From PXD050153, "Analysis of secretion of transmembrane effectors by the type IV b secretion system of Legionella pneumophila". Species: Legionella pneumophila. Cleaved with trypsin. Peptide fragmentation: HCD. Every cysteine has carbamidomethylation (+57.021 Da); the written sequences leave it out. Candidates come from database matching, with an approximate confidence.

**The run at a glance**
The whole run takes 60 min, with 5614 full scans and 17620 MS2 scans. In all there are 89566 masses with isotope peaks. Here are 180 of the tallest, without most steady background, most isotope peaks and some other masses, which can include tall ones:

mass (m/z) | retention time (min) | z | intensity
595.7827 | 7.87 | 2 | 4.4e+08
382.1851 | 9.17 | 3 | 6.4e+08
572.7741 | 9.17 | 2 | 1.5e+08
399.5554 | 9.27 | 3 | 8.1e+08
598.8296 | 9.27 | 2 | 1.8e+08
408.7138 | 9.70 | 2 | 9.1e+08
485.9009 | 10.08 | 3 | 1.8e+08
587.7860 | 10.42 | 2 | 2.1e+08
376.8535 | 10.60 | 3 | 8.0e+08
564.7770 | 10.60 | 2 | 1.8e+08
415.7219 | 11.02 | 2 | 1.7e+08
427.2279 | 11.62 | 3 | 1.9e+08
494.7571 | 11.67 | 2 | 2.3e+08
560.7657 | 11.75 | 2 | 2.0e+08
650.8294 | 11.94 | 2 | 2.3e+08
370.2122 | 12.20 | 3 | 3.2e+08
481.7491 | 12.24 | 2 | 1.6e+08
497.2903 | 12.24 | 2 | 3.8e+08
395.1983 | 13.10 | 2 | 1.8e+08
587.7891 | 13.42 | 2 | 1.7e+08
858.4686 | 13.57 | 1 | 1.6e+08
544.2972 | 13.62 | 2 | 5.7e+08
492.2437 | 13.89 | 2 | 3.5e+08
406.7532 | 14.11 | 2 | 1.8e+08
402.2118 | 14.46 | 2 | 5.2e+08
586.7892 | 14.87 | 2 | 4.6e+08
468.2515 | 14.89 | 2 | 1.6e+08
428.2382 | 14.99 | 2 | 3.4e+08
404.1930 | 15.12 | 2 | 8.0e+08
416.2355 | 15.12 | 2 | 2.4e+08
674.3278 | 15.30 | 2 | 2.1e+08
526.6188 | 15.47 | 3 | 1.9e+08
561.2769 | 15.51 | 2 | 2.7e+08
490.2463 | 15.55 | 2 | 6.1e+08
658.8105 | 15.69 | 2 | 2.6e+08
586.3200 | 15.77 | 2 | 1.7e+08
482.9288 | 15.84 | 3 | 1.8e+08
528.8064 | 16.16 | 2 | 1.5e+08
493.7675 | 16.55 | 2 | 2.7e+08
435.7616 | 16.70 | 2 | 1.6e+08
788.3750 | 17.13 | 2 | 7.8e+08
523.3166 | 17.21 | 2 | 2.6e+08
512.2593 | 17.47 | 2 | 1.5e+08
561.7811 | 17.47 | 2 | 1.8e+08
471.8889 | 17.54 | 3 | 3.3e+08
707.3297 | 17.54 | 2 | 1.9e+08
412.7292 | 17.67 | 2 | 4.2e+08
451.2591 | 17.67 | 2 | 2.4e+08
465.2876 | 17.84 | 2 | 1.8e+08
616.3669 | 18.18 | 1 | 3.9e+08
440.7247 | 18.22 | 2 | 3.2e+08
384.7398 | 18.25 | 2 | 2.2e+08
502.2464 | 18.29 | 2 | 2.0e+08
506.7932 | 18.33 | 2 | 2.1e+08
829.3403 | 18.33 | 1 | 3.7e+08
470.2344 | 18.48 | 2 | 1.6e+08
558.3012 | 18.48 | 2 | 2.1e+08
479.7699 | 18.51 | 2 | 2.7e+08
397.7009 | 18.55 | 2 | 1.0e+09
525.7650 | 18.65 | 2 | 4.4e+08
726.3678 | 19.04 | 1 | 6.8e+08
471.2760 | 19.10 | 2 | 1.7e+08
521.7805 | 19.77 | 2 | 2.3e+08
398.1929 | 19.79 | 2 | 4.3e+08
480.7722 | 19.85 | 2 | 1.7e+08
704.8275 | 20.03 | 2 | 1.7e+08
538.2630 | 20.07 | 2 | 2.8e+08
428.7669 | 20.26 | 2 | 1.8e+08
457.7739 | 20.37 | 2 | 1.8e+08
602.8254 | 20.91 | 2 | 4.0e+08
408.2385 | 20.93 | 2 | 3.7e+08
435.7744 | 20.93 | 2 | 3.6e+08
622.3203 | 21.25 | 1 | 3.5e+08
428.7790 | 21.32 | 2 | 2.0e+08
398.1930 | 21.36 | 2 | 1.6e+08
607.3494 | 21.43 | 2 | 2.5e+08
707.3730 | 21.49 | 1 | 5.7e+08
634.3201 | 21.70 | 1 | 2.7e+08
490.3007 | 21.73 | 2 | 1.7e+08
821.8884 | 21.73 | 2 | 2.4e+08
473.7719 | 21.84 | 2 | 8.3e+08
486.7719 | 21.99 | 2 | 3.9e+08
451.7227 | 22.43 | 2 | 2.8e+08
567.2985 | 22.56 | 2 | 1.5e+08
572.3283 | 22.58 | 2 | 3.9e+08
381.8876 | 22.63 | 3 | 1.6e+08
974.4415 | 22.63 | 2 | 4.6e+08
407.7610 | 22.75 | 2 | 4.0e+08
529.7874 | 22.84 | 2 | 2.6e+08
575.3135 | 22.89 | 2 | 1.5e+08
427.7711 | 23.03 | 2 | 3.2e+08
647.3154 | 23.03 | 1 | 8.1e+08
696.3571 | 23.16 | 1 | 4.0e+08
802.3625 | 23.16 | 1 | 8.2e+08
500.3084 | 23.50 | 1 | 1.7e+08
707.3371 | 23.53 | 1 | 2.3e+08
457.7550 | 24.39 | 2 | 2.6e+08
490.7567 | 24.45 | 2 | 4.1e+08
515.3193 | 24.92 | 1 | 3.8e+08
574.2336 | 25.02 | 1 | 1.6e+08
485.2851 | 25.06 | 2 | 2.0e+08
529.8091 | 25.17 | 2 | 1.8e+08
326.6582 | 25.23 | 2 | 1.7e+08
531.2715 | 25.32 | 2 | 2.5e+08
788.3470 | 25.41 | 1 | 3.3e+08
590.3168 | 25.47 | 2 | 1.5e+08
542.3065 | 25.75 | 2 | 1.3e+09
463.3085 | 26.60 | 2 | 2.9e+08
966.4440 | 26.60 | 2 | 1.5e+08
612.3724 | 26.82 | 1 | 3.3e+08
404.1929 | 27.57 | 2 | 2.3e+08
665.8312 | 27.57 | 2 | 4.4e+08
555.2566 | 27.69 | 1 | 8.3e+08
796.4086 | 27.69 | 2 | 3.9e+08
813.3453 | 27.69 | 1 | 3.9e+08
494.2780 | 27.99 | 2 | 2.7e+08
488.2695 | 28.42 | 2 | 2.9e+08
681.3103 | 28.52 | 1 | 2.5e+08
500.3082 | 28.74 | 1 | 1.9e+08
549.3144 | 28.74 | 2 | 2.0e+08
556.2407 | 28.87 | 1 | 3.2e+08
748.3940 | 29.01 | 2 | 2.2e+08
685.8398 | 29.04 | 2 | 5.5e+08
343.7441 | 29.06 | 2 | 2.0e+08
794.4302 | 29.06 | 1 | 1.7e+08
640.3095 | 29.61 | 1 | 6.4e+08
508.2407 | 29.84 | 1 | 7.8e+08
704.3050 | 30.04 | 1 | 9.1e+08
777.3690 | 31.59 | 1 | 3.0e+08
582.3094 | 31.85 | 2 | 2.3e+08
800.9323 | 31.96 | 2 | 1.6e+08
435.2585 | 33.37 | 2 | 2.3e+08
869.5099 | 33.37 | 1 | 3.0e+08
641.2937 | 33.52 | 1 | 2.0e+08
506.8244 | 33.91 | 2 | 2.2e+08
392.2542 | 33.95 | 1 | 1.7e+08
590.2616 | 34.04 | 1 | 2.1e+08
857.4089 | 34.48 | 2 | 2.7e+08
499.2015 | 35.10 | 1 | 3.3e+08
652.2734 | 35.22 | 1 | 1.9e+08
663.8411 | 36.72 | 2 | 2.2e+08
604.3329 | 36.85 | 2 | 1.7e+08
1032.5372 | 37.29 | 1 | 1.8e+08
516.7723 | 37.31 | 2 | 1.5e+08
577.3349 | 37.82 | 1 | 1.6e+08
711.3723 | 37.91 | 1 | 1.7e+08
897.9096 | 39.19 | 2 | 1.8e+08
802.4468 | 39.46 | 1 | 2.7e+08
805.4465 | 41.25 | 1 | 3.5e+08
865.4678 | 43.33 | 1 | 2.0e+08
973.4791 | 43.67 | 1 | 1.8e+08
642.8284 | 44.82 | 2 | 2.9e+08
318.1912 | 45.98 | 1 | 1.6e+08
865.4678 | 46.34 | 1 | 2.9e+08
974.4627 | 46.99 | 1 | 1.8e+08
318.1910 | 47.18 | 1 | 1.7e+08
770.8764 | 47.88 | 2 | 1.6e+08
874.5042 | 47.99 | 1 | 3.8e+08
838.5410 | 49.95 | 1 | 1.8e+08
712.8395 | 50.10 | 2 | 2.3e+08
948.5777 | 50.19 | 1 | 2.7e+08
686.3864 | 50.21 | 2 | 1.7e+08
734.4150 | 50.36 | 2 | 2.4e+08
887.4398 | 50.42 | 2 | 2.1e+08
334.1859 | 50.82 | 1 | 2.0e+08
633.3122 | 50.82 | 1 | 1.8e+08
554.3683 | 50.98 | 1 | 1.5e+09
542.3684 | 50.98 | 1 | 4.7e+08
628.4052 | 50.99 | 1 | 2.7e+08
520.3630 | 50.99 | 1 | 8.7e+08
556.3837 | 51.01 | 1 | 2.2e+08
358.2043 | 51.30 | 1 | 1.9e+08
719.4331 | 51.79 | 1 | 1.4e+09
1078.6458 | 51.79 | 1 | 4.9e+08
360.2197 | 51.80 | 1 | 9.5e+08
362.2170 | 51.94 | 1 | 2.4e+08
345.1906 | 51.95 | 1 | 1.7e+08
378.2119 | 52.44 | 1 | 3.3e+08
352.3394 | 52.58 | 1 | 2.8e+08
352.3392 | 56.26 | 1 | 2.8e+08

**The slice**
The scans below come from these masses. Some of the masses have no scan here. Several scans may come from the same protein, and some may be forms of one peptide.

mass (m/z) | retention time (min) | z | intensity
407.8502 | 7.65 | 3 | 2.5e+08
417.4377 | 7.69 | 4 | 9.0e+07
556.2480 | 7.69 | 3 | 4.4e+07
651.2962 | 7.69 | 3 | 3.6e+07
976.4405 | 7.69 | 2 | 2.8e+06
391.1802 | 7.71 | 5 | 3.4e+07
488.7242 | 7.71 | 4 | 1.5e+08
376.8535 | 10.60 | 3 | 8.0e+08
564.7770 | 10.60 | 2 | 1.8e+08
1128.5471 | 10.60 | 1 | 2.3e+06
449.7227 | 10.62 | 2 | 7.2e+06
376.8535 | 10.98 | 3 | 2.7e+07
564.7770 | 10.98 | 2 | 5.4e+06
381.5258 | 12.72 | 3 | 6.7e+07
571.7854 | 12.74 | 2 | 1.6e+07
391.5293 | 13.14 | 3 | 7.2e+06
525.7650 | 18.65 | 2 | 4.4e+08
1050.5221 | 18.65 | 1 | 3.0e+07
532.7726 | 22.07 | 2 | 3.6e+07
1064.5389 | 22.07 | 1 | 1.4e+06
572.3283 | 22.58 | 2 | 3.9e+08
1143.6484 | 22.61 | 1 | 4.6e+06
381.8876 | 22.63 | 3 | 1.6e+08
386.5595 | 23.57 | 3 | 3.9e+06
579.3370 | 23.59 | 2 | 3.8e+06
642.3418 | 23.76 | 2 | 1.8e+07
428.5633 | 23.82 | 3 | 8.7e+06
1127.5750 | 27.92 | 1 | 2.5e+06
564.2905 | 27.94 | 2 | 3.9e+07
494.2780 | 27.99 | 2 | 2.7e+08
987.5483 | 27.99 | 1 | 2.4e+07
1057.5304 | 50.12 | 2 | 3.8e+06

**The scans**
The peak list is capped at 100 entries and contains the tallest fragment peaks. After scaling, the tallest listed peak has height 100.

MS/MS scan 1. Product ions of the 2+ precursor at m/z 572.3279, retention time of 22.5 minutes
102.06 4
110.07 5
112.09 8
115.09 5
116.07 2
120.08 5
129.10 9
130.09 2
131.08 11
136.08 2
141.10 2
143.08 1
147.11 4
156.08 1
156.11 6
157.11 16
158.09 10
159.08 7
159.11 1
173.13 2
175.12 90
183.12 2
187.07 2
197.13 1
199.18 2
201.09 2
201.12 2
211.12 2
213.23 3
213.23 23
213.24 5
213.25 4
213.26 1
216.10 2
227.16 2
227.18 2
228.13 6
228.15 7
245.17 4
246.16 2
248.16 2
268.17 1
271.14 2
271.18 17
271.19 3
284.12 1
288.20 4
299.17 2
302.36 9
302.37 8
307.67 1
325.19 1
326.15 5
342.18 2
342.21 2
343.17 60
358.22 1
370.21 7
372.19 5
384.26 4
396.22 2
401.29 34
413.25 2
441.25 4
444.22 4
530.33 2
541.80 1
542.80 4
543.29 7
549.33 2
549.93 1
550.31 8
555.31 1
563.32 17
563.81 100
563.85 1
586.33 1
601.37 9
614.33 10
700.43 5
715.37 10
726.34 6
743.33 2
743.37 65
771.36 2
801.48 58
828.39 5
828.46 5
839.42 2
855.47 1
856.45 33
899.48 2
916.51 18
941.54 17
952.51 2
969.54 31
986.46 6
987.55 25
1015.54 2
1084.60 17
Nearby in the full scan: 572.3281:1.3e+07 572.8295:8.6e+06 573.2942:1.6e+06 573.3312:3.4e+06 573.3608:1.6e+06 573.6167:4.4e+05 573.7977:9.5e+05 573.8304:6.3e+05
Ranked matches: {"RADTVAEILR": 0.99}
Source protein: Peptidoglycan-associated lipoprotein (pal, P26493)
Peak labels: y1 +R 175.12; y2 +L 288.20; y3 +I 401.29; y4 +E 530.33; y5 +A 601.37; y6 +V 700.43; y7 +T 801.48; y8 +D 916.51; y9 +A 987.55; b2 +RA 228.15; b3 +D 343.17; b4 +T 444.22; b5 +V 543.29; b6 +A 614.33; b6++ 307.67; b7 +E 743.37; b7++ 372.19; b8 +I 856.45; b9 +L 969.54; y1-H2O 157.11; y1-NH3 158.09; y2-NH3 271.18; y3-NH3 384.26; y8-NH3 899.48; b2-NH3 211.12; b3-NH3 326.15; b7-NH3 726.34; b8-NH3 839.42; b9-NH3 952.51; a6 586.33; a7 715.37; a8 828.46; a9 941.54; p-H2O++ 563.32; p-NH3++ 563.81; internal AD-CO 159.08; internal TV-CO 173.13; internal AD 187.07; internal IL-CO 199.18; internal AE 201.09; internal TV 201.12; internal IL 227.18; imm E 102.06; imm R-NH3 112.09

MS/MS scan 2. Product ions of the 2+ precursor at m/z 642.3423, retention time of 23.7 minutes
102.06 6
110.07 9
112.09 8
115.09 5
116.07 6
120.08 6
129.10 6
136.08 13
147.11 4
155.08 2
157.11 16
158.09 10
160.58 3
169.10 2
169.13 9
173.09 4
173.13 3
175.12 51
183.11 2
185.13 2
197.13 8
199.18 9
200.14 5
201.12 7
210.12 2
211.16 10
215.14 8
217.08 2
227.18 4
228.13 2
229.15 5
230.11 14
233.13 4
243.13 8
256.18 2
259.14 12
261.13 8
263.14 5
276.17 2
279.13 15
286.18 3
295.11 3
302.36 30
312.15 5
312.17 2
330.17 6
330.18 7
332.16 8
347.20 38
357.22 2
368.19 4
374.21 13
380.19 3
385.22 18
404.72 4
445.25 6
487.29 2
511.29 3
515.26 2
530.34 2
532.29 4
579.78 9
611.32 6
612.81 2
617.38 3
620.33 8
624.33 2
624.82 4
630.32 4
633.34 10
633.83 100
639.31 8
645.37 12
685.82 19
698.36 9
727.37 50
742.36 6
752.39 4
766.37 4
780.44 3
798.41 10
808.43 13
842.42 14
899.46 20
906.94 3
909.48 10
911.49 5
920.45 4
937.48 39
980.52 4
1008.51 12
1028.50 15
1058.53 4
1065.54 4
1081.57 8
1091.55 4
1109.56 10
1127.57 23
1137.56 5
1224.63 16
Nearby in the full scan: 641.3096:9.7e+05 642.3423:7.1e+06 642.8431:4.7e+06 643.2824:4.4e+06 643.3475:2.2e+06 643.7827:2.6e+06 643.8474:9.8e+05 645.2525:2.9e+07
Ranked matches: {"RVEFIYEATR": 0.99}
Source protein: Peptidoglycan-associated lipoprotein (pal, P26493)
Peak labels: y1 +R 175.12; y2 +T 276.17; y3 +A 347.20; y5 +YE 639.31; y6 +I 752.39; y7 +F 899.46; y8 +E 1028.50; y9 +V 1127.57; b2 +RV 256.18; b3 +E 385.22; b4 +F 532.29; b5 +I 645.37; b6 +Y 808.43; b6++ 404.72; b7 +E 937.48; b8 +A 1008.51; b9 +T 1109.56; y1-H2O 157.11; y1-NH3 158.09; y2-NH3 259.14; y3-NH3 330.18; b3-NH3 368.19; b4-NH3 515.26; b7-NH3 920.45; b9-H2O 1091.55; a3 357.22; a5 617.38; a6 780.44; a7 909.48; a8 980.52; a9 1081.57; p-H2O++ 633.34; p-NH3++ 633.83; internal AT-H2O 155.08; internal AT 173.09; imm E 102.06; imm R-NH3 112.09; imm F 120.08; imm Y 136.08

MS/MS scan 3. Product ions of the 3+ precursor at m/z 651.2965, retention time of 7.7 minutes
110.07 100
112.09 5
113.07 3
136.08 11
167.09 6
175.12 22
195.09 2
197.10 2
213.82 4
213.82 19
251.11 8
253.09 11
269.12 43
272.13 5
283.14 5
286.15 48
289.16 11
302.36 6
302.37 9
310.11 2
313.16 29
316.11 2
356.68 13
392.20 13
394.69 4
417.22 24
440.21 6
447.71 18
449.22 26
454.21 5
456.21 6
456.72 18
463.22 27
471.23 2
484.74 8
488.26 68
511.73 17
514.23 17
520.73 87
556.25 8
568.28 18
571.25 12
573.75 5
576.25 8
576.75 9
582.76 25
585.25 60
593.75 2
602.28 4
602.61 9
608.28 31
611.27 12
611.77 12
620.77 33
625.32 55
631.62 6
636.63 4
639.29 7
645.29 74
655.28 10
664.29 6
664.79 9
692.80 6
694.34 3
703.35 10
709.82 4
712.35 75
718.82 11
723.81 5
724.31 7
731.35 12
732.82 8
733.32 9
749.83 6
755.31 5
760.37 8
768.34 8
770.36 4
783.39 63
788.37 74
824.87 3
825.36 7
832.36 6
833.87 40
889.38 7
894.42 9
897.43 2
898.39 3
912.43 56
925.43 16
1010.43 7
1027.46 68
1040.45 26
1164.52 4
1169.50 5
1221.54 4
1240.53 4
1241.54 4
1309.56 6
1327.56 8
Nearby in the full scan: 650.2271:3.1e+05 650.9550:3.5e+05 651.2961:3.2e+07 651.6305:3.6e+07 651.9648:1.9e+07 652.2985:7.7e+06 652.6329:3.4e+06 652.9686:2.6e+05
Ranked matches: {"ERPANYGHDEASHAQNR": 0.99}
Source protein: Peptidoglycan-associated lipoprotein (pal, P26493)
Peak labels: y1 +R 175.12; y2 +N 289.16; y3 +Q 417.22; y4 +A 488.26; y5 +H 625.32; y5++ 313.16; y6 +S 712.35; y6++ 356.68; y7 +A 783.39; y7++ 392.20; y8 +E 912.43; y8++ 456.72; y9 +D 1027.46; y9++ 514.23; y10 +H 1164.52; y10++ 582.76; y11 +G 1221.54; y11++ 611.27; y12++ +Y 692.80; y13++ +N 749.83; y15++ +PA 833.87; y15+++ 556.25; y16+++ +R 608.28; b2 +ER 286.15; b5 +PAN 568.28; b6 +Y 731.35; b7 +G 788.37; b7++ 394.69; b8 +H 925.43; b8++ 463.22; b9 +D 1040.45; b9++ 520.73; b10 +E 1169.50; b10++ 585.25; b11 +A 1240.53; b11++ 620.77; b12 +S 1327.56; b12++ 664.29; b13++ +H 732.82; b14++ +A 768.34; b15++ +Q 832.36; b16++ +N 889.38; y2-NH3 272.13; y4-NH3 471.23; y6-H2O 694.34; y8-H2O 894.42; y8-H2O++ 447.71; y9-NH3 1010.43; y10-H2O++ 573.75; y15-H2O++ 824.87; y15-NH3++ 825.36; b2-NH3 269.12; b7-H2O 770.36; b8-H2O++ 454.21; b9-H2O++ 511.73; b10-H2O++ 576.25; b11-H2O++ 611.77; b12-H2O 1309.56; b12-H2O++ 655.28; b13-H2O++ 723.81; a6 703.35; a7 760.37; a8 897.43; p-H2O+++ 645.29; internal GH-CO 167.09; internal GH 195.09; internal HD 253.09; internal PAN 283.14; internal GHD 310.11; internal DEA 316.11; imm H 110.07; imm R-NH3 112.09; imm Y 136.08; b10-H2O++ isotope 576.75; b12++ isotope 664.79; b13-H2O++ isotope 724.31; b13++ isotope 733.32; b11 isotope 1241.54

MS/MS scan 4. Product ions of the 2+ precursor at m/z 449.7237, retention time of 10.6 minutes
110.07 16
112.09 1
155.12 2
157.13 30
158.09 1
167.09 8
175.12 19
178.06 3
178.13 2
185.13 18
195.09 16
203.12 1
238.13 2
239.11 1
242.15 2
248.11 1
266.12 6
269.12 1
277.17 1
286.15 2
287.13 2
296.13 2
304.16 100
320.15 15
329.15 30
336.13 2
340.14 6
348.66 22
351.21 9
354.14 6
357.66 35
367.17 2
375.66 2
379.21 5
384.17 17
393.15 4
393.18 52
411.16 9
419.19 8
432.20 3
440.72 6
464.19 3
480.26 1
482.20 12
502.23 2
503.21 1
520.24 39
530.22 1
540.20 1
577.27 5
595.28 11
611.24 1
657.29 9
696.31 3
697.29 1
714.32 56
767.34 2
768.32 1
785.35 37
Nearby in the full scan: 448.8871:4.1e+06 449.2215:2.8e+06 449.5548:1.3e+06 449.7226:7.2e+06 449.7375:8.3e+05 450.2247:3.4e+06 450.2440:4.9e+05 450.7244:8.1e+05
Ranked matches: {"IAGHTDER": 0.99}
Source protein: Peptidoglycan-associated lipoprotein (pal, P26493)
Peak labels: y1 +R 175.12; y2 +E 304.16; y3 +D 419.19; y4 +T 520.24; y5 +H 657.29; y5++ 329.15; y6 +G 714.32; y6++ 357.66; y7 +A 785.35; y7++ 393.18; b2 +IA 185.13; b3 +G 242.15; b4 +H 379.21; b5 +T 480.26; b6 +D 595.28; y1-NH3 158.09; y2-H2O 286.15; y2-NH3 287.13; y4-H2O 502.23; y4-NH3 503.21; y5-H2O++ 320.15; y6-H2O 696.31; y6-NH3 697.29; y6-H2O++ 348.66; y7-H2O 767.34; y7-NH3 768.32; y7-H2O++ 384.17; b6-H2O 577.27; a2 157.13; a4 351.21; p-H2O++ 440.72; internal GH-CO 167.09; internal GH 195.09; internal HT 239.11; internal AGH 266.12; internal GHT 296.13; internal HTD-H2O 336.13; internal HTD 354.14; internal AGHT 367.17; internal GHTD 411.16; imm H 110.07; imm R-NH3 112.09

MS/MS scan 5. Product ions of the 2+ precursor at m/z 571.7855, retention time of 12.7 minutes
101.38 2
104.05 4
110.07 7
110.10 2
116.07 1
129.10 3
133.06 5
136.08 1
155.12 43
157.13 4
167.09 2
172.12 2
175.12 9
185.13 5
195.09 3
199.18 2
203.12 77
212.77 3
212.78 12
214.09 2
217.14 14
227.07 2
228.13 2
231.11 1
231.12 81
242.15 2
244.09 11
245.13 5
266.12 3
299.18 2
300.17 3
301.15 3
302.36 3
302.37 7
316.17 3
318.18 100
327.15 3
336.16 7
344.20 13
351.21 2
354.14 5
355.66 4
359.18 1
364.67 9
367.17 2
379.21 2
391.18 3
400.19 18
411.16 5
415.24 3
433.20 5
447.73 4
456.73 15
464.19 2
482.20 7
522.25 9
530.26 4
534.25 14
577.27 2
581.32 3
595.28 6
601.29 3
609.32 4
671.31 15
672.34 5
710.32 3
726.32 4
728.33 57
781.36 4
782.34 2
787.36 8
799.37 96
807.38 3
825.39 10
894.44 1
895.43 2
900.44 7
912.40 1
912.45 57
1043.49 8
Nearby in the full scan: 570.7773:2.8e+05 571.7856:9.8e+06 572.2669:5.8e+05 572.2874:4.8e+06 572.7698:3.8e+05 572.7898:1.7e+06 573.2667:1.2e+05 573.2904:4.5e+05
Ranked matches: {"VMIAGHTDE[Methyl]R": 0.90}
Source protein: Peptidoglycan-associated lipoprotein (pal, P26493)
Peak labels: y1 +R 175.12; y2 +E[Methyl] 318.18; y3 +D 433.20; y4 +T 534.25; y5 +H 671.31; y5++ 336.16; y6 +G 728.33; y6++ 364.67; y7 +A 799.37; y7++ 400.19; y8 +I 912.45; y8++ 456.73; y9 +M 1043.49; y9++ 522.25; b2 +VM 231.12; b3 +I 344.20; b4 +A 415.24; b6 +GH 609.32; b8 +TD 825.39; y2-H2O 300.17; y2-NH3 301.15; y5-H2O++ 327.15; y6-H2O 710.32; y6-H2O++ 355.66; y7-H2O 781.36; y7-NH3 782.34; y7-H2O++ 391.18; y8-H2O 894.44; y8-NH3 895.43; y8-H2O++ 447.73; b8-H2O 807.38; a2 203.12; a6 581.32; internal IA-CO 157.13; internal GH-CO 167.09; internal IA 185.13; internal GH 195.09; internal MI-CO 217.14; internal IAG 242.15; internal MI 245.13; internal AGH 266.12; internal MIA 316.17; internal HTD 354.14; internal AGHT 367.17; internal IAGH 379.21; internal GHTD 411.16; imm M 104.05; imm H 110.07

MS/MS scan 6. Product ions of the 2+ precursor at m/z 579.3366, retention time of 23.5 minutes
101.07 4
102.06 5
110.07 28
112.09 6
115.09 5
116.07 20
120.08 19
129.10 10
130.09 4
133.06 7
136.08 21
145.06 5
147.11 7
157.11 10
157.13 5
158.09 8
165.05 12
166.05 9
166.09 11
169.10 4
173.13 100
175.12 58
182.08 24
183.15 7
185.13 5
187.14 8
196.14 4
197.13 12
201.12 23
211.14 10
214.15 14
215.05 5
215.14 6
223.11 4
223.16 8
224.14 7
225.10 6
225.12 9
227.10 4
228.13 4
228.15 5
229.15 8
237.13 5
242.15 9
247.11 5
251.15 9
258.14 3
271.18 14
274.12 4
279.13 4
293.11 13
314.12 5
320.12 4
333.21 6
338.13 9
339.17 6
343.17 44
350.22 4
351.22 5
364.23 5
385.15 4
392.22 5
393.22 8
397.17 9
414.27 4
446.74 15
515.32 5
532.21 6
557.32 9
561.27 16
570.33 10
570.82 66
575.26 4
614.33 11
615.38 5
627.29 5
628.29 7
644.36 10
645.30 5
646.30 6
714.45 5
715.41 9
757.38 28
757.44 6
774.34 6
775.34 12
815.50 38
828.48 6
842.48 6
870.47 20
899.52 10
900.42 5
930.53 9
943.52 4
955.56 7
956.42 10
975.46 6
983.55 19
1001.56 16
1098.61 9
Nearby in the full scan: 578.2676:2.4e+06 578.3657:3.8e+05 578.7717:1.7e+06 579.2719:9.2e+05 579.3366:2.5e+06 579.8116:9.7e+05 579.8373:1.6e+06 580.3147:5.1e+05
Relative to scan 1, this peptide measures about 14.02 Da heavier. Shared peaks include that scan's b2, b3, b6 and y1. Moved by the same mass: that scan's b7 to 757.38, b8 to 870.47, b9 to 983.55, y5 to 615.38, y6 to 714.45.
Ranked matches: {"RADTVAE[Methyl]ILR": 0.90}
Source protein: Peptidoglycan-associated lipoprotein (pal, P26493)
Peak labels: y1 +R 175.12; y5 615.38; y6 +V 714.45; y7 +T 815.50; y8 +D 930.53; y9 +A 1001.56; b2 +RA 228.15; b3 +D 343.17; b6 +TVA 614.33; b7 +E[Methyl] 757.38; b8 +I 870.47; b9 +L 983.55; y1-H2O 157.11; y1-NH3 158.09; y2-NH3 271.18; a8 842.48; a9 955.56; p-H2O++ 570.33; p-NH3++ 570.82; imm R-NH3 112.09

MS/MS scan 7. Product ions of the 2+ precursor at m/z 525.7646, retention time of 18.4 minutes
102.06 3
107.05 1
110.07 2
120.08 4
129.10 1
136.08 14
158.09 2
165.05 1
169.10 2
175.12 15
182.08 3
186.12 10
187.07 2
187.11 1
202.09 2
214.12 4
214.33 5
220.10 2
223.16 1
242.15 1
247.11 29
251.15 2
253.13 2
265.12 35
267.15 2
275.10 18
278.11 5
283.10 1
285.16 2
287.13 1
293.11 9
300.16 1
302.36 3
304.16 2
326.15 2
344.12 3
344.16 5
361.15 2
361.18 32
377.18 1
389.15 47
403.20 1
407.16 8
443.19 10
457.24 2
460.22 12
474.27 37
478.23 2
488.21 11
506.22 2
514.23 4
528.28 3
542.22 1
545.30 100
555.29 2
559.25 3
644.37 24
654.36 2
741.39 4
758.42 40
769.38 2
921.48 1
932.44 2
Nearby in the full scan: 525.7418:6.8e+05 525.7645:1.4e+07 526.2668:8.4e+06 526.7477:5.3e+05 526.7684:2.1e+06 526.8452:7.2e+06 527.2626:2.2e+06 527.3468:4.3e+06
Ranked matches: {"EYNVALGER": 0.99}
Source protein: Peptidoglycan-associated lipoprotein (pal, P26493)
Peak labels: y1 +R 175.12; y2 +E 304.16; y3 +G 361.18; y4 +L 474.27; y5 +A 545.30; y6 +V 644.37; y7 +N 758.42; y8 +Y 921.48; b2 +EY 293.11; b3 +N 407.16; b4 +V 506.22; y1-NH3 158.09; y2-NH3 287.13; y3-NH3 344.16; y4-NH3 457.24; y5-NH3 528.28; y7-NH3 741.39; b2-H2O 275.10; b3-H2O 389.15; b4-H2O 488.21; b5-H2O 559.25; a1 102.06; a2 265.12; a4 478.23; internal NV-CO 186.12; internal GE 187.07; internal NV 214.12; internal ALG 242.15; internal YN 278.11; internal NVA 285.16; internal LGE 300.16; internal YNV 377.18; imm Y 136.08

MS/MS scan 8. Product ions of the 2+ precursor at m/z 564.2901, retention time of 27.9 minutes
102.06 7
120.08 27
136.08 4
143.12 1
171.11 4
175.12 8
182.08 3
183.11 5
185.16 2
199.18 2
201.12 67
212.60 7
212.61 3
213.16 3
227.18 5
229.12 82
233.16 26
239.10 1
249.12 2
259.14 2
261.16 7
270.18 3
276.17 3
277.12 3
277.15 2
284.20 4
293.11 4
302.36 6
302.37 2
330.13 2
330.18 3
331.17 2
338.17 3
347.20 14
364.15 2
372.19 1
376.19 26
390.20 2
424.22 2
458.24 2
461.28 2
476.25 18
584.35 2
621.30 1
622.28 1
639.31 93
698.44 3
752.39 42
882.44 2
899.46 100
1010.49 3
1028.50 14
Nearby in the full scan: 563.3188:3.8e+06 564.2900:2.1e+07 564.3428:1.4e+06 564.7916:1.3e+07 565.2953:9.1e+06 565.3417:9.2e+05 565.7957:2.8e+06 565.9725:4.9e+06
Against scan 2, this peptide measures about 156.10 Da lighter. Recurring here: that scan's y1, y2, y3, y5, y6, y7 and y8. Moved by the same mass: scan 2's b3 to 229.12 (b2 here), b4 to 376.19 (b3 here).
Ranked matches: {"VEFIYEATR": 0.99}
Source protein: Peptidoglycan-associated lipoprotein (pal, P26493)
Peak labels: y1 +R 175.12; y2 +T 276.17; y3 +A 347.20; y4 +E 476.25; y5 +Y 639.31; y6 +I 752.39; y7 +F 899.46; y8 +E 1028.50; b2 +VE 229.12; b3 +F 376.19; y2-NH3 259.14; y3-NH3 330.18; y4-H2O 458.24; y5-H2O 621.30; y5-NH3 622.28; y7-NH3 882.44; y8-H2O 1010.49; a2 201.12; internal FI-CO 233.16; internal EF-CO 249.12; internal FI 261.16; internal EF 277.12; internal IY 277.15; internal YE 293.11; internal YEA 364.15; internal EFI-H2O 372.19; internal EFI 390.20; internal FIY 424.22; imm E 102.06; imm F 120.08; imm Y 136.08

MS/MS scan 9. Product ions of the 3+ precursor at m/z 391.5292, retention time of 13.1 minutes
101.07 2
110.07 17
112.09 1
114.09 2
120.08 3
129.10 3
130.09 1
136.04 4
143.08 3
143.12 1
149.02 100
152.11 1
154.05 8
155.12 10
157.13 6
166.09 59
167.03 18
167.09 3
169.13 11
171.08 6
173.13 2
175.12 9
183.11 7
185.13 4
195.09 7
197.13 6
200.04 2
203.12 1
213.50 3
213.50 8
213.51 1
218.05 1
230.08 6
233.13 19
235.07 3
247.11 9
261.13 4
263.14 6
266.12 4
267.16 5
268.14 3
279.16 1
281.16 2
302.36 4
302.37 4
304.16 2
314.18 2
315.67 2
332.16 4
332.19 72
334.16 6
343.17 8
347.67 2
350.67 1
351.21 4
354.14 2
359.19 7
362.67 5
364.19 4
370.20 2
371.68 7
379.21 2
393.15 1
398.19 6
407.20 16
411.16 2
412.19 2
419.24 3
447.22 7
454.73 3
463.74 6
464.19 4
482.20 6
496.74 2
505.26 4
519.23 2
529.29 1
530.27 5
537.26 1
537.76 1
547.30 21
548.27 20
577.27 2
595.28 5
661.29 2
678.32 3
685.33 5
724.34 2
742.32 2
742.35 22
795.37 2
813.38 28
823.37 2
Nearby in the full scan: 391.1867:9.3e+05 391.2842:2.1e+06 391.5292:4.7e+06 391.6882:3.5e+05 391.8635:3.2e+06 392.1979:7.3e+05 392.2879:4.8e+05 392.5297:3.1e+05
Ranked matches: {"VM[Oxidation]IAGHTDE[Methyl]R[Methyl]": 0.65, "VM[Oxidation]IAGHTD[Methyl]E[Methyl]R": 0.25}
The doubt is over which residue is modified.
Source protein: Peptidoglycan-associated lipoprotein (pal, P26493)
Peak labels, assuming the first: y2 +E[Methyl]R[Methyl] 332.19; y3 +D 447.22; y4 +T 548.27; y5 +H 685.33; y5++ 343.17; y6 +G 742.35; y6++ 371.68; y7 +A 813.38; y7++ 407.20; y8++ +I 463.74; y9++ +M[Oxidation] 537.26; b2 +VM[Oxidation] 247.11; y2-H2O 314.18; y4-NH3++ 266.12; y5-H2O++ 334.16; y6-H2O 724.34; y6-H2O++ 362.67; y7-H2O 795.37; y7-H2O++ 398.19; y8-H2O++ 454.73; y9-CH4SO++ 505.26; b2-CH4SO 183.11; b8-H2O 823.37; b8-H2O++ 412.19; p-CH4SO+++ 370.20; internal M[Oxidation]IA 332.16; internal HTD 354.14; internal IAGH 379.21; internal GHTD 411.16; imm H 110.07; y9++ isotope 537.76

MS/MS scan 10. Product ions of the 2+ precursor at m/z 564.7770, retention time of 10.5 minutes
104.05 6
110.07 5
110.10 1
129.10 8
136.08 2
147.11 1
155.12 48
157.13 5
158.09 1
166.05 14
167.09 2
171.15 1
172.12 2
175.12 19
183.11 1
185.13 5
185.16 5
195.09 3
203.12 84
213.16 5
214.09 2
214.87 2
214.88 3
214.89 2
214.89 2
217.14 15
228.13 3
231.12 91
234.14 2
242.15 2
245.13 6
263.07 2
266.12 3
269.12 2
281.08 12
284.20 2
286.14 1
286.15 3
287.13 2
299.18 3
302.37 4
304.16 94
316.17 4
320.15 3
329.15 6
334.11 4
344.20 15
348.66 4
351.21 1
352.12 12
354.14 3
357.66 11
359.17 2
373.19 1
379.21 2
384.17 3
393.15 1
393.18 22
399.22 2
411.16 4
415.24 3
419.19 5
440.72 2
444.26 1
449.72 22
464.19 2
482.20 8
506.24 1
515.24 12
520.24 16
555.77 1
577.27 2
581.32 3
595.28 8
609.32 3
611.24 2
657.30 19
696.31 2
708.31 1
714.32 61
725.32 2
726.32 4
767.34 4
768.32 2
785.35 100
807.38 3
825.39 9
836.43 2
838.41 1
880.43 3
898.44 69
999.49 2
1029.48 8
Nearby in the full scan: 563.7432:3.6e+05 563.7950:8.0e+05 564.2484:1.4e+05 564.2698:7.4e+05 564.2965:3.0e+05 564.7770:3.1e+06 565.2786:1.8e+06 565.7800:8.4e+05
Compared with scan 5, this peptide measures about 14.02 Da lighter. The peaks in common include scan 5's b2, b3, b4, b6, b8 and y1. Moved by the same mass, divided by the ion's charge: that scan's y2 to 304.16, y3 to 419.19, y4 to 520.24, y5 to 657.30, y5++ to 329.15.
Ranked matches: {"VMIAGHTDER": 0.99}
Source protein: Peptidoglycan-associated lipoprotein (pal, P26493)
Peak labels: y1 +R 175.12; y2 +E 304.16; y3 +D 419.19; y4 +T 520.24; y5 +H 657.30; y5++ 329.15; y6 +G 714.32; y6++ 357.66; y7 +A 785.35; y7++ 393.18; y8 +I 898.44; y8++ 449.72; y9 +M 1029.48; y9++ 515.24; b2 +VM 231.12; b3 +I 344.20; b4 +A 415.24; b6 +GH 609.32; b8 +TD 825.39; y1-NH3 158.09; y2-H2O 286.15; y2-NH3 287.13; y5-H2O++ 320.15; y6-H2O 696.31; y6-H2O++ 348.66; y7-H2O 767.34; y7-NH3 768.32; y7-H2O++ 384.17; y8-H2O 880.43; y8-H2O++ 440.72; y9-H2O++ 506.24; b8-H2O 807.38; a2 203.12; a6 581.32; p-H2O++ 555.77; internal IA-CO 157.13; internal GH-CO 167.09; internal IA 185.13; internal GH 195.09; internal MI-CO 217.14; internal IAG 242.15; internal MI 245.13; internal AGH 266.12; internal MIA 316.17; internal HTD 354.14; internal MIAG 373.19; internal IAGH 379.21; internal GHTD 411.16; imm M 104.05; imm H 110.07

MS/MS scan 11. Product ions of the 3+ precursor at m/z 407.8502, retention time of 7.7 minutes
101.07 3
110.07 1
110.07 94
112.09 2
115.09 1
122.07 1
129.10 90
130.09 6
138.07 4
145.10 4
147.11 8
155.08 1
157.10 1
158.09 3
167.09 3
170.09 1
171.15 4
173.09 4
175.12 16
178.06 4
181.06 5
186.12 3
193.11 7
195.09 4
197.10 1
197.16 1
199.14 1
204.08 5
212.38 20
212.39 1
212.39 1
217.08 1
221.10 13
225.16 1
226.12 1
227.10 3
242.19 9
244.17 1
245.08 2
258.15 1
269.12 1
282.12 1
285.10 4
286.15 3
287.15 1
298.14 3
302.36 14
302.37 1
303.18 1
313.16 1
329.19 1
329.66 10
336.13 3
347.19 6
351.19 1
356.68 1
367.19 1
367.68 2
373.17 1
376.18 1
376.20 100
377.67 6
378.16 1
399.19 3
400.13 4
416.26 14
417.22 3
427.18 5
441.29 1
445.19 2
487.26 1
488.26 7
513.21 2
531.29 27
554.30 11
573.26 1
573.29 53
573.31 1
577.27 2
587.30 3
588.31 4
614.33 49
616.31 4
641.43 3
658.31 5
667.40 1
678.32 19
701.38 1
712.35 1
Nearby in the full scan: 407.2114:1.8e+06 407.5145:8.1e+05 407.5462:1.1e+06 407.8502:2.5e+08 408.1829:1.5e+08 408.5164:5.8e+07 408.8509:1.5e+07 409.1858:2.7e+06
Compared with scan 3, the neutral mass is about 730.34 Da lighter. Recurring here: scan 3's y1, y3, y4, y5++, y6 and y6++. Shifted by that mass: scan 3's b8 to 195.09 (b2 here).
Ranked matches: {"GHDEASHAQNR": 0.60}
Source protein: Peptidoglycan-associated lipoprotein (pal, P26493), if the peptide is right
Peak labels: y1 +R 175.12; y3 +QN 417.22; y4 +A 488.26; y5++ +H 313.16; y6 +S 712.35; y6++ 356.68; b2 +GH 195.09; y1-NH3 158.09; a2 167.09; a3 282.12; imm Q 101.07; imm H 110.07; imm R-NH3 112.09

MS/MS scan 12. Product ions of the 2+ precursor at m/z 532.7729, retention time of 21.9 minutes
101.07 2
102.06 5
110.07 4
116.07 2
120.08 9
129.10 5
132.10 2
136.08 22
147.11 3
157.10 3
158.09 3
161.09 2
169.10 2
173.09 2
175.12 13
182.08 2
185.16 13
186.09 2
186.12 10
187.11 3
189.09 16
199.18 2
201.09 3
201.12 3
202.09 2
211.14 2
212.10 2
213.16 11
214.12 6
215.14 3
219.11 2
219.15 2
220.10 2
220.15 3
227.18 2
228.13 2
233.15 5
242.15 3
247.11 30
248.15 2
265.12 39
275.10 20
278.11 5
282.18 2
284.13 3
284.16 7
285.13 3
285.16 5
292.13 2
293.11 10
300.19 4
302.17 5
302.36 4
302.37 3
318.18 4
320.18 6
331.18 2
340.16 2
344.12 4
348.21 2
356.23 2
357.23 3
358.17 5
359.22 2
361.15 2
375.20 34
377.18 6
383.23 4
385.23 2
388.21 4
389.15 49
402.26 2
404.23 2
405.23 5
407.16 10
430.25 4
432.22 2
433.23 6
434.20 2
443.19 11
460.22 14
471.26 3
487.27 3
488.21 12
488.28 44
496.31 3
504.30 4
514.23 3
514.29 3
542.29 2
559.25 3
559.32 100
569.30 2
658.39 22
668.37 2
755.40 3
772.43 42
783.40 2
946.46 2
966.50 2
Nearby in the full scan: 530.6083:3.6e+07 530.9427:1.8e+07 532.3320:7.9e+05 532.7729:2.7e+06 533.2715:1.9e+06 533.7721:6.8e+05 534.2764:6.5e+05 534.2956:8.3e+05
Relative to scan 7, the neutral mass is about 14.02 Da heavier. Recurring here: scan 7's b2, b3 and y1. Shifted by that mass: that scan's y2 to 318.18, y3 to 375.20, y4 to 488.28, y5 to 559.32, y6 to 658.39.
Ranked matches: {"EYNVALGE[Methyl]R": 0.90}
Source protein: Peptidoglycan-associated lipoprotein (pal, P26493)
Peak labels: y1 +R 175.12; y2 +E[Methyl] 318.18; y3 +G 375.20; y4 +L 488.28; y5 +A 559.32; y6 +V 658.39; y7 +N 772.43; b2 +EY 293.11; b3 +N 407.16; y1-NH3 158.09; y3-NH3 358.17; y4-NH3 471.26; y5-NH3 542.29; y7-NH3 755.40; b2-H2O 275.10; b3-H2O 389.15; b4-H2O 488.21; b5-H2O 559.25; a1 102.06; a2 265.12; internal GE[Methyl]-CO 173.09; internal NV-CO 186.12; internal GE[Methyl] 201.09; internal NV 214.12; internal ALG 242.15; internal YN 278.11; internal NVA 285.16; internal YNV 377.18; imm Y 136.08

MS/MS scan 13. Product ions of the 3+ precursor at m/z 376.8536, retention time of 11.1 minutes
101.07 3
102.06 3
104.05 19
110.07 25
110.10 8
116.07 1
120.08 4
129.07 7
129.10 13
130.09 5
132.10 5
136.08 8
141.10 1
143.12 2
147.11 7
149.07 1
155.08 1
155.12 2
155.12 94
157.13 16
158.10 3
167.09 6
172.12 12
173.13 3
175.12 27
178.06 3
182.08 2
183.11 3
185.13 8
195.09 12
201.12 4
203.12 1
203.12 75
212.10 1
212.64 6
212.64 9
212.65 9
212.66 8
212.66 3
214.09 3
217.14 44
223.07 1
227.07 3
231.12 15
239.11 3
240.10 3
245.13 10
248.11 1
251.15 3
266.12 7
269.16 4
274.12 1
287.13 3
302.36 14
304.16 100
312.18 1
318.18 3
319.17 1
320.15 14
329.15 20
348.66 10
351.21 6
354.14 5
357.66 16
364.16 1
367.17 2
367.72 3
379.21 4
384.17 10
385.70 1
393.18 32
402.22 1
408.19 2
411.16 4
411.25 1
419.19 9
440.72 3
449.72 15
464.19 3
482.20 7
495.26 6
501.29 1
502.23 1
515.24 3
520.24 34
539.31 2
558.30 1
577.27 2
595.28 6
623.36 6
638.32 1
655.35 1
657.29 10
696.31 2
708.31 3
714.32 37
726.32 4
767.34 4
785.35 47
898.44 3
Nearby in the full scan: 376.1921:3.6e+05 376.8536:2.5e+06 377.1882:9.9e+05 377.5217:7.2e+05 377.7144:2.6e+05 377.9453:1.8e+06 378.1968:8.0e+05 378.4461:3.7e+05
The same neutral mass as scan 10, at another charge. The peaks in common include scan 10's y5++, y6, y6++, y7, y7++, y8, y8++ and y9++.
Ranked matches: {"VMIAGHTDER": 0.99}
Source protein: Peptidoglycan-associated lipoprotein (pal, P26493)
Peak labels: y1 +R 175.12; y2 +E 304.16; y3 +D 419.19; y4 +T 520.24; y5 +H 657.29; y5++ 329.15; y6 +G 714.32; y6++ 357.66; y7 +A 785.35; y7++ 393.18; y8 +I 898.44; y8++ 449.72; y9++ +M 515.24; b2 +VM 231.12; y2-NH3 287.13; y4-H2O 502.23; y5-H2O++ 320.15; y6-H2O 696.31; y6-H2O++ 348.66; y7-H2O 767.34; y7-H2O++ 384.17; y8-H2O++ 440.72; a2 203.12; internal AG-CO 101.07; internal AG 129.07; internal IA-CO 157.13; internal GH-CO 167.09; internal IA 185.13; internal GH 195.09; internal MI-CO 217.14; internal HT 239.11; internal MI 245.13; internal AGH 266.12; internal HTD 354.14; internal AGHT 367.17; internal IAGH 379.21; internal GHTD 411.16; imm E 102.06; imm M 104.05; imm H 110.07

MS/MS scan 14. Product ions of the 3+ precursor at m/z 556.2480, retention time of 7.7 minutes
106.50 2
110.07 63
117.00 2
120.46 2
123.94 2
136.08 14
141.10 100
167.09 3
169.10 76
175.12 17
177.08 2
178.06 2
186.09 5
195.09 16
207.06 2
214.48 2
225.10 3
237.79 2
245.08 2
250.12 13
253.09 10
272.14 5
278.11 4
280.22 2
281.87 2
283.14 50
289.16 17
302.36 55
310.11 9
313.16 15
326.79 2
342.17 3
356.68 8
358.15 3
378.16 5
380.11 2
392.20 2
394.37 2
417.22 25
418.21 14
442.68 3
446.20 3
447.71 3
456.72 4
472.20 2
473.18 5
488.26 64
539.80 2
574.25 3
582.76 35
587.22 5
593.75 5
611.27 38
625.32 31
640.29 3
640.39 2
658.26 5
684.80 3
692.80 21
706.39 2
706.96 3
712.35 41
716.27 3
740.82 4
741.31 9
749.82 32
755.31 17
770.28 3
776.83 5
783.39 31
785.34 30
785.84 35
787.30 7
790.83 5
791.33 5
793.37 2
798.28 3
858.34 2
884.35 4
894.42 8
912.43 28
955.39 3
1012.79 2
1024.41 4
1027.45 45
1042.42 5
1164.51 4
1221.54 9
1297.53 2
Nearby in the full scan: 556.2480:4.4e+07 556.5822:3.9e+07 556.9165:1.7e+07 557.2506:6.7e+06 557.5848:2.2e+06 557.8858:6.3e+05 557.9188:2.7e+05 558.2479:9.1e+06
Compared with scan 3, this peptide measures about 285.15 Da lighter. Recurring here: that scan's y8++, y9, y10, y10++, y11, y11++, y12++ and y13++. Moved by the same mass, divided by the ion's charge: that scan's b5 to 283.14 (b3 here), b6 to 446.20 (b4 here), b8 to 640.29 (b6 here), b9 to 755.31 (b7 here), b9++ to 378.16 (b7++ here).
Ranked matches: {"PANYGHDEASHAQNR": 0.99}
Source protein: Peptidoglycan-associated lipoprotein (pal, P26493)
Peak labels: y1 +R 175.12; y2 +N 289.16; y3 +Q 417.22; y4 +A 488.26; y5 +H 625.32; y5++ 313.16; y6 +S 712.35; y6++ 356.68; y7 +A 783.39; y7++ 392.20; y8 +E 912.43; y8++ 456.72; y9 +D 1027.45; y10 +H 1164.51; y10++ 582.76; y11 +G 1221.54; y11++ 611.27; y12++ +Y 692.80; y13++ +N 749.82; y14++ +A 785.34; b2 +PA 169.10; b3 +N 283.14; b4 +Y 446.20; b6 +GH 640.29; b7 +D 755.31; b7++ 378.16; b8 +E 884.35; b8++ 442.68; b9 +A 955.39; b10 +S 1042.42; y2-NH3 272.14; y8-H2O 894.42; y8-H2O++ 447.71; y13-H2O++ 740.82; y13-NH3++ 741.31; y14-NH3++ 776.83; b10-H2O 1024.41; a2 141.10; a4 418.21; internal GH-CO 167.09; internal AN 186.09; internal GH 195.09; internal SH 225.10; internal DE 245.08; internal NY-CO 250.12; internal HD 253.09; internal NY 278.11; internal GHD 310.11; internal YGH 358.15; internal NYGH 472.20; internal YGHD 473.18; imm H 110.07; imm Y 136.08; y14++ isotope 785.84

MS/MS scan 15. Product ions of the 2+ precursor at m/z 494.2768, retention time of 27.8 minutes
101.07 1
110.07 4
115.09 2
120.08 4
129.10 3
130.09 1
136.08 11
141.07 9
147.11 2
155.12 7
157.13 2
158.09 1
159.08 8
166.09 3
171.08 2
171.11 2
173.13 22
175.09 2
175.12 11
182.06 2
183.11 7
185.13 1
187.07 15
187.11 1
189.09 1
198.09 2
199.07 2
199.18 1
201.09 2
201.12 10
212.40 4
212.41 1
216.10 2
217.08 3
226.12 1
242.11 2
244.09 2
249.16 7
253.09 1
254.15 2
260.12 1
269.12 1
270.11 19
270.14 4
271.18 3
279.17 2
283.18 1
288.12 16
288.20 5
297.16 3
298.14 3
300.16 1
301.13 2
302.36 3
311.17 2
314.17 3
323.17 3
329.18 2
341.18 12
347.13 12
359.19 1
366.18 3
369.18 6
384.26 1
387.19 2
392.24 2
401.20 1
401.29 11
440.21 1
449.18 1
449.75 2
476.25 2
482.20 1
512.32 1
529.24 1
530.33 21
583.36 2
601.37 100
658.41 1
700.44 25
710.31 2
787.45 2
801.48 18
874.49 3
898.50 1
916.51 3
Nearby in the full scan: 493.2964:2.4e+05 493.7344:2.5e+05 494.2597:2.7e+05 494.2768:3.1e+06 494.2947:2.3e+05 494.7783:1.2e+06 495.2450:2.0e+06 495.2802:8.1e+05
Relative to scan 1, the neutral mass is about 156.10 Da lighter. The peaks in common include scan 1's y1, y2, y3, y4, y5, y6, y7 and y8. Moved by the same mass: that scan's b3 to 187.07 (b2 here), b4 to 288.12 (b3 here), b5 to 387.19 (b4 here).
Ranked matches: {"ADTVAEILR": 0.99}
Source protein: Peptidoglycan-associated lipoprotein (pal, P26493)
Peak labels: y1 +R 175.12; y2 +L 288.20; y3 +I 401.29; y4 +E 530.33; y5 +A 601.37; y6 +V 700.44; y7 +T 801.48; y8 +D 916.51; b2 +AD 187.07; b3 +T 288.12; b4 +V 387.19; y1-NH3 158.09; y2-NH3 271.18; y3-NH3 384.26; y4-H2O 512.32; y5-H2O 583.36; y7-H2O++ 392.24; y8-H2O 898.50; y8-H2O++ 449.75; b3-H2O 270.11; b4-H2O 369.18; b5-H2O 440.21; a2 159.08; a3 260.12; a4 359.19; internal VA 171.11; internal DT-CO 189.09; internal DT-H2O 199.07; internal AE 201.09; internal DT 217.08; internal VAE 300.16; internal AEI 314.17
Further peaks fit a co-eluting peptide: LSEADLVIK (2+), giving y1 147.11; b2 201.12; b4 401.20; y6 658.41; y7 787.45; y8 874.49

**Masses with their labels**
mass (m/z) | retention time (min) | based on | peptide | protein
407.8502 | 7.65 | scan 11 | GHDEASHAQNR (uncertain) | pal, if the peptide is right
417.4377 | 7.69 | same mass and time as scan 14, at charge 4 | PANYGHDEASHAQNR | pal
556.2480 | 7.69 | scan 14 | PANYGHDEASHAQNR | pal
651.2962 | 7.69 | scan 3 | ERPANYGHDEASHAQNR | pal
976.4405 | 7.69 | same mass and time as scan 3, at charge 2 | ERPANYGHDEASHAQNR | pal
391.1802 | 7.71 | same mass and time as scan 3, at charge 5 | ERPANYGHDEASHAQNR | pal
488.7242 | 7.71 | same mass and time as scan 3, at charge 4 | ERPANYGHDEASHAQNR | pal
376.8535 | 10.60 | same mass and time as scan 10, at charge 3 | VMIAGHTDER | pal
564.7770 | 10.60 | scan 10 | VMIAGHTDER | pal
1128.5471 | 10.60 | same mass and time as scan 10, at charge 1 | VMIAGHTDER | pal
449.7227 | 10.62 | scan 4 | IAGHTDER | pal
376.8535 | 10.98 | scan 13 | VMIAGHTDER | pal
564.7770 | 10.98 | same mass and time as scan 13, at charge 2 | VMIAGHTDER | pal
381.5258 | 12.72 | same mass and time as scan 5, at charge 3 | VMIAGHTDE[Methyl]R | pal
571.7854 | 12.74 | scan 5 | VMIAGHTDE[Methyl]R | pal
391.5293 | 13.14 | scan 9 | VM[Oxidation]IAGHTDE[Methyl]R[Methyl] (site uncertain) | pal
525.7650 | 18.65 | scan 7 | EYNVALGER | pal
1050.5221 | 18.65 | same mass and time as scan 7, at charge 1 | EYNVALGER | pal
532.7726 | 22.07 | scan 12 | EYNVALGE[Methyl]R | pal
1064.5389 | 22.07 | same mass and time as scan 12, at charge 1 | EYNVALGE[Methyl]R | pal
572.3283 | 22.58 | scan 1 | RADTVAEILR | pal
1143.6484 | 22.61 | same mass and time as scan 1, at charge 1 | RADTVAEILR | pal
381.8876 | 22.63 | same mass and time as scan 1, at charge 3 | RADTVAEILR | pal
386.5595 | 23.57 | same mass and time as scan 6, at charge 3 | RADTVAE[Methyl]ILR | pal
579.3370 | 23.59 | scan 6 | RADTVAE[Methyl]ILR | pal
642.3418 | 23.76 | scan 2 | RVEFIYEATR | pal
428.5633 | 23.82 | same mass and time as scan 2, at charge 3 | RVEFIYEATR | pal
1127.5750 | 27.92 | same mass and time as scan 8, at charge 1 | VEFIYEATR | pal
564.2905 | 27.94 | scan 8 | VEFIYEATR | pal
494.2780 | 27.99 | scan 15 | ADTVAEILR | pal
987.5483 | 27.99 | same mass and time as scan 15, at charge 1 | ADTVAEILR | pal
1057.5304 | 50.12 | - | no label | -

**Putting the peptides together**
- Scans 1, 2, 3, 4, 5, 6, 7, 8, 9, 10, 12, 13, 14 and 15: 9 peptides of Peptidoglycan-associated lipoprotein (pal, P26493). These scans cover residues 102-111, 115-133 and 150-176 of its 176 residues. Scan 11 may belong here too.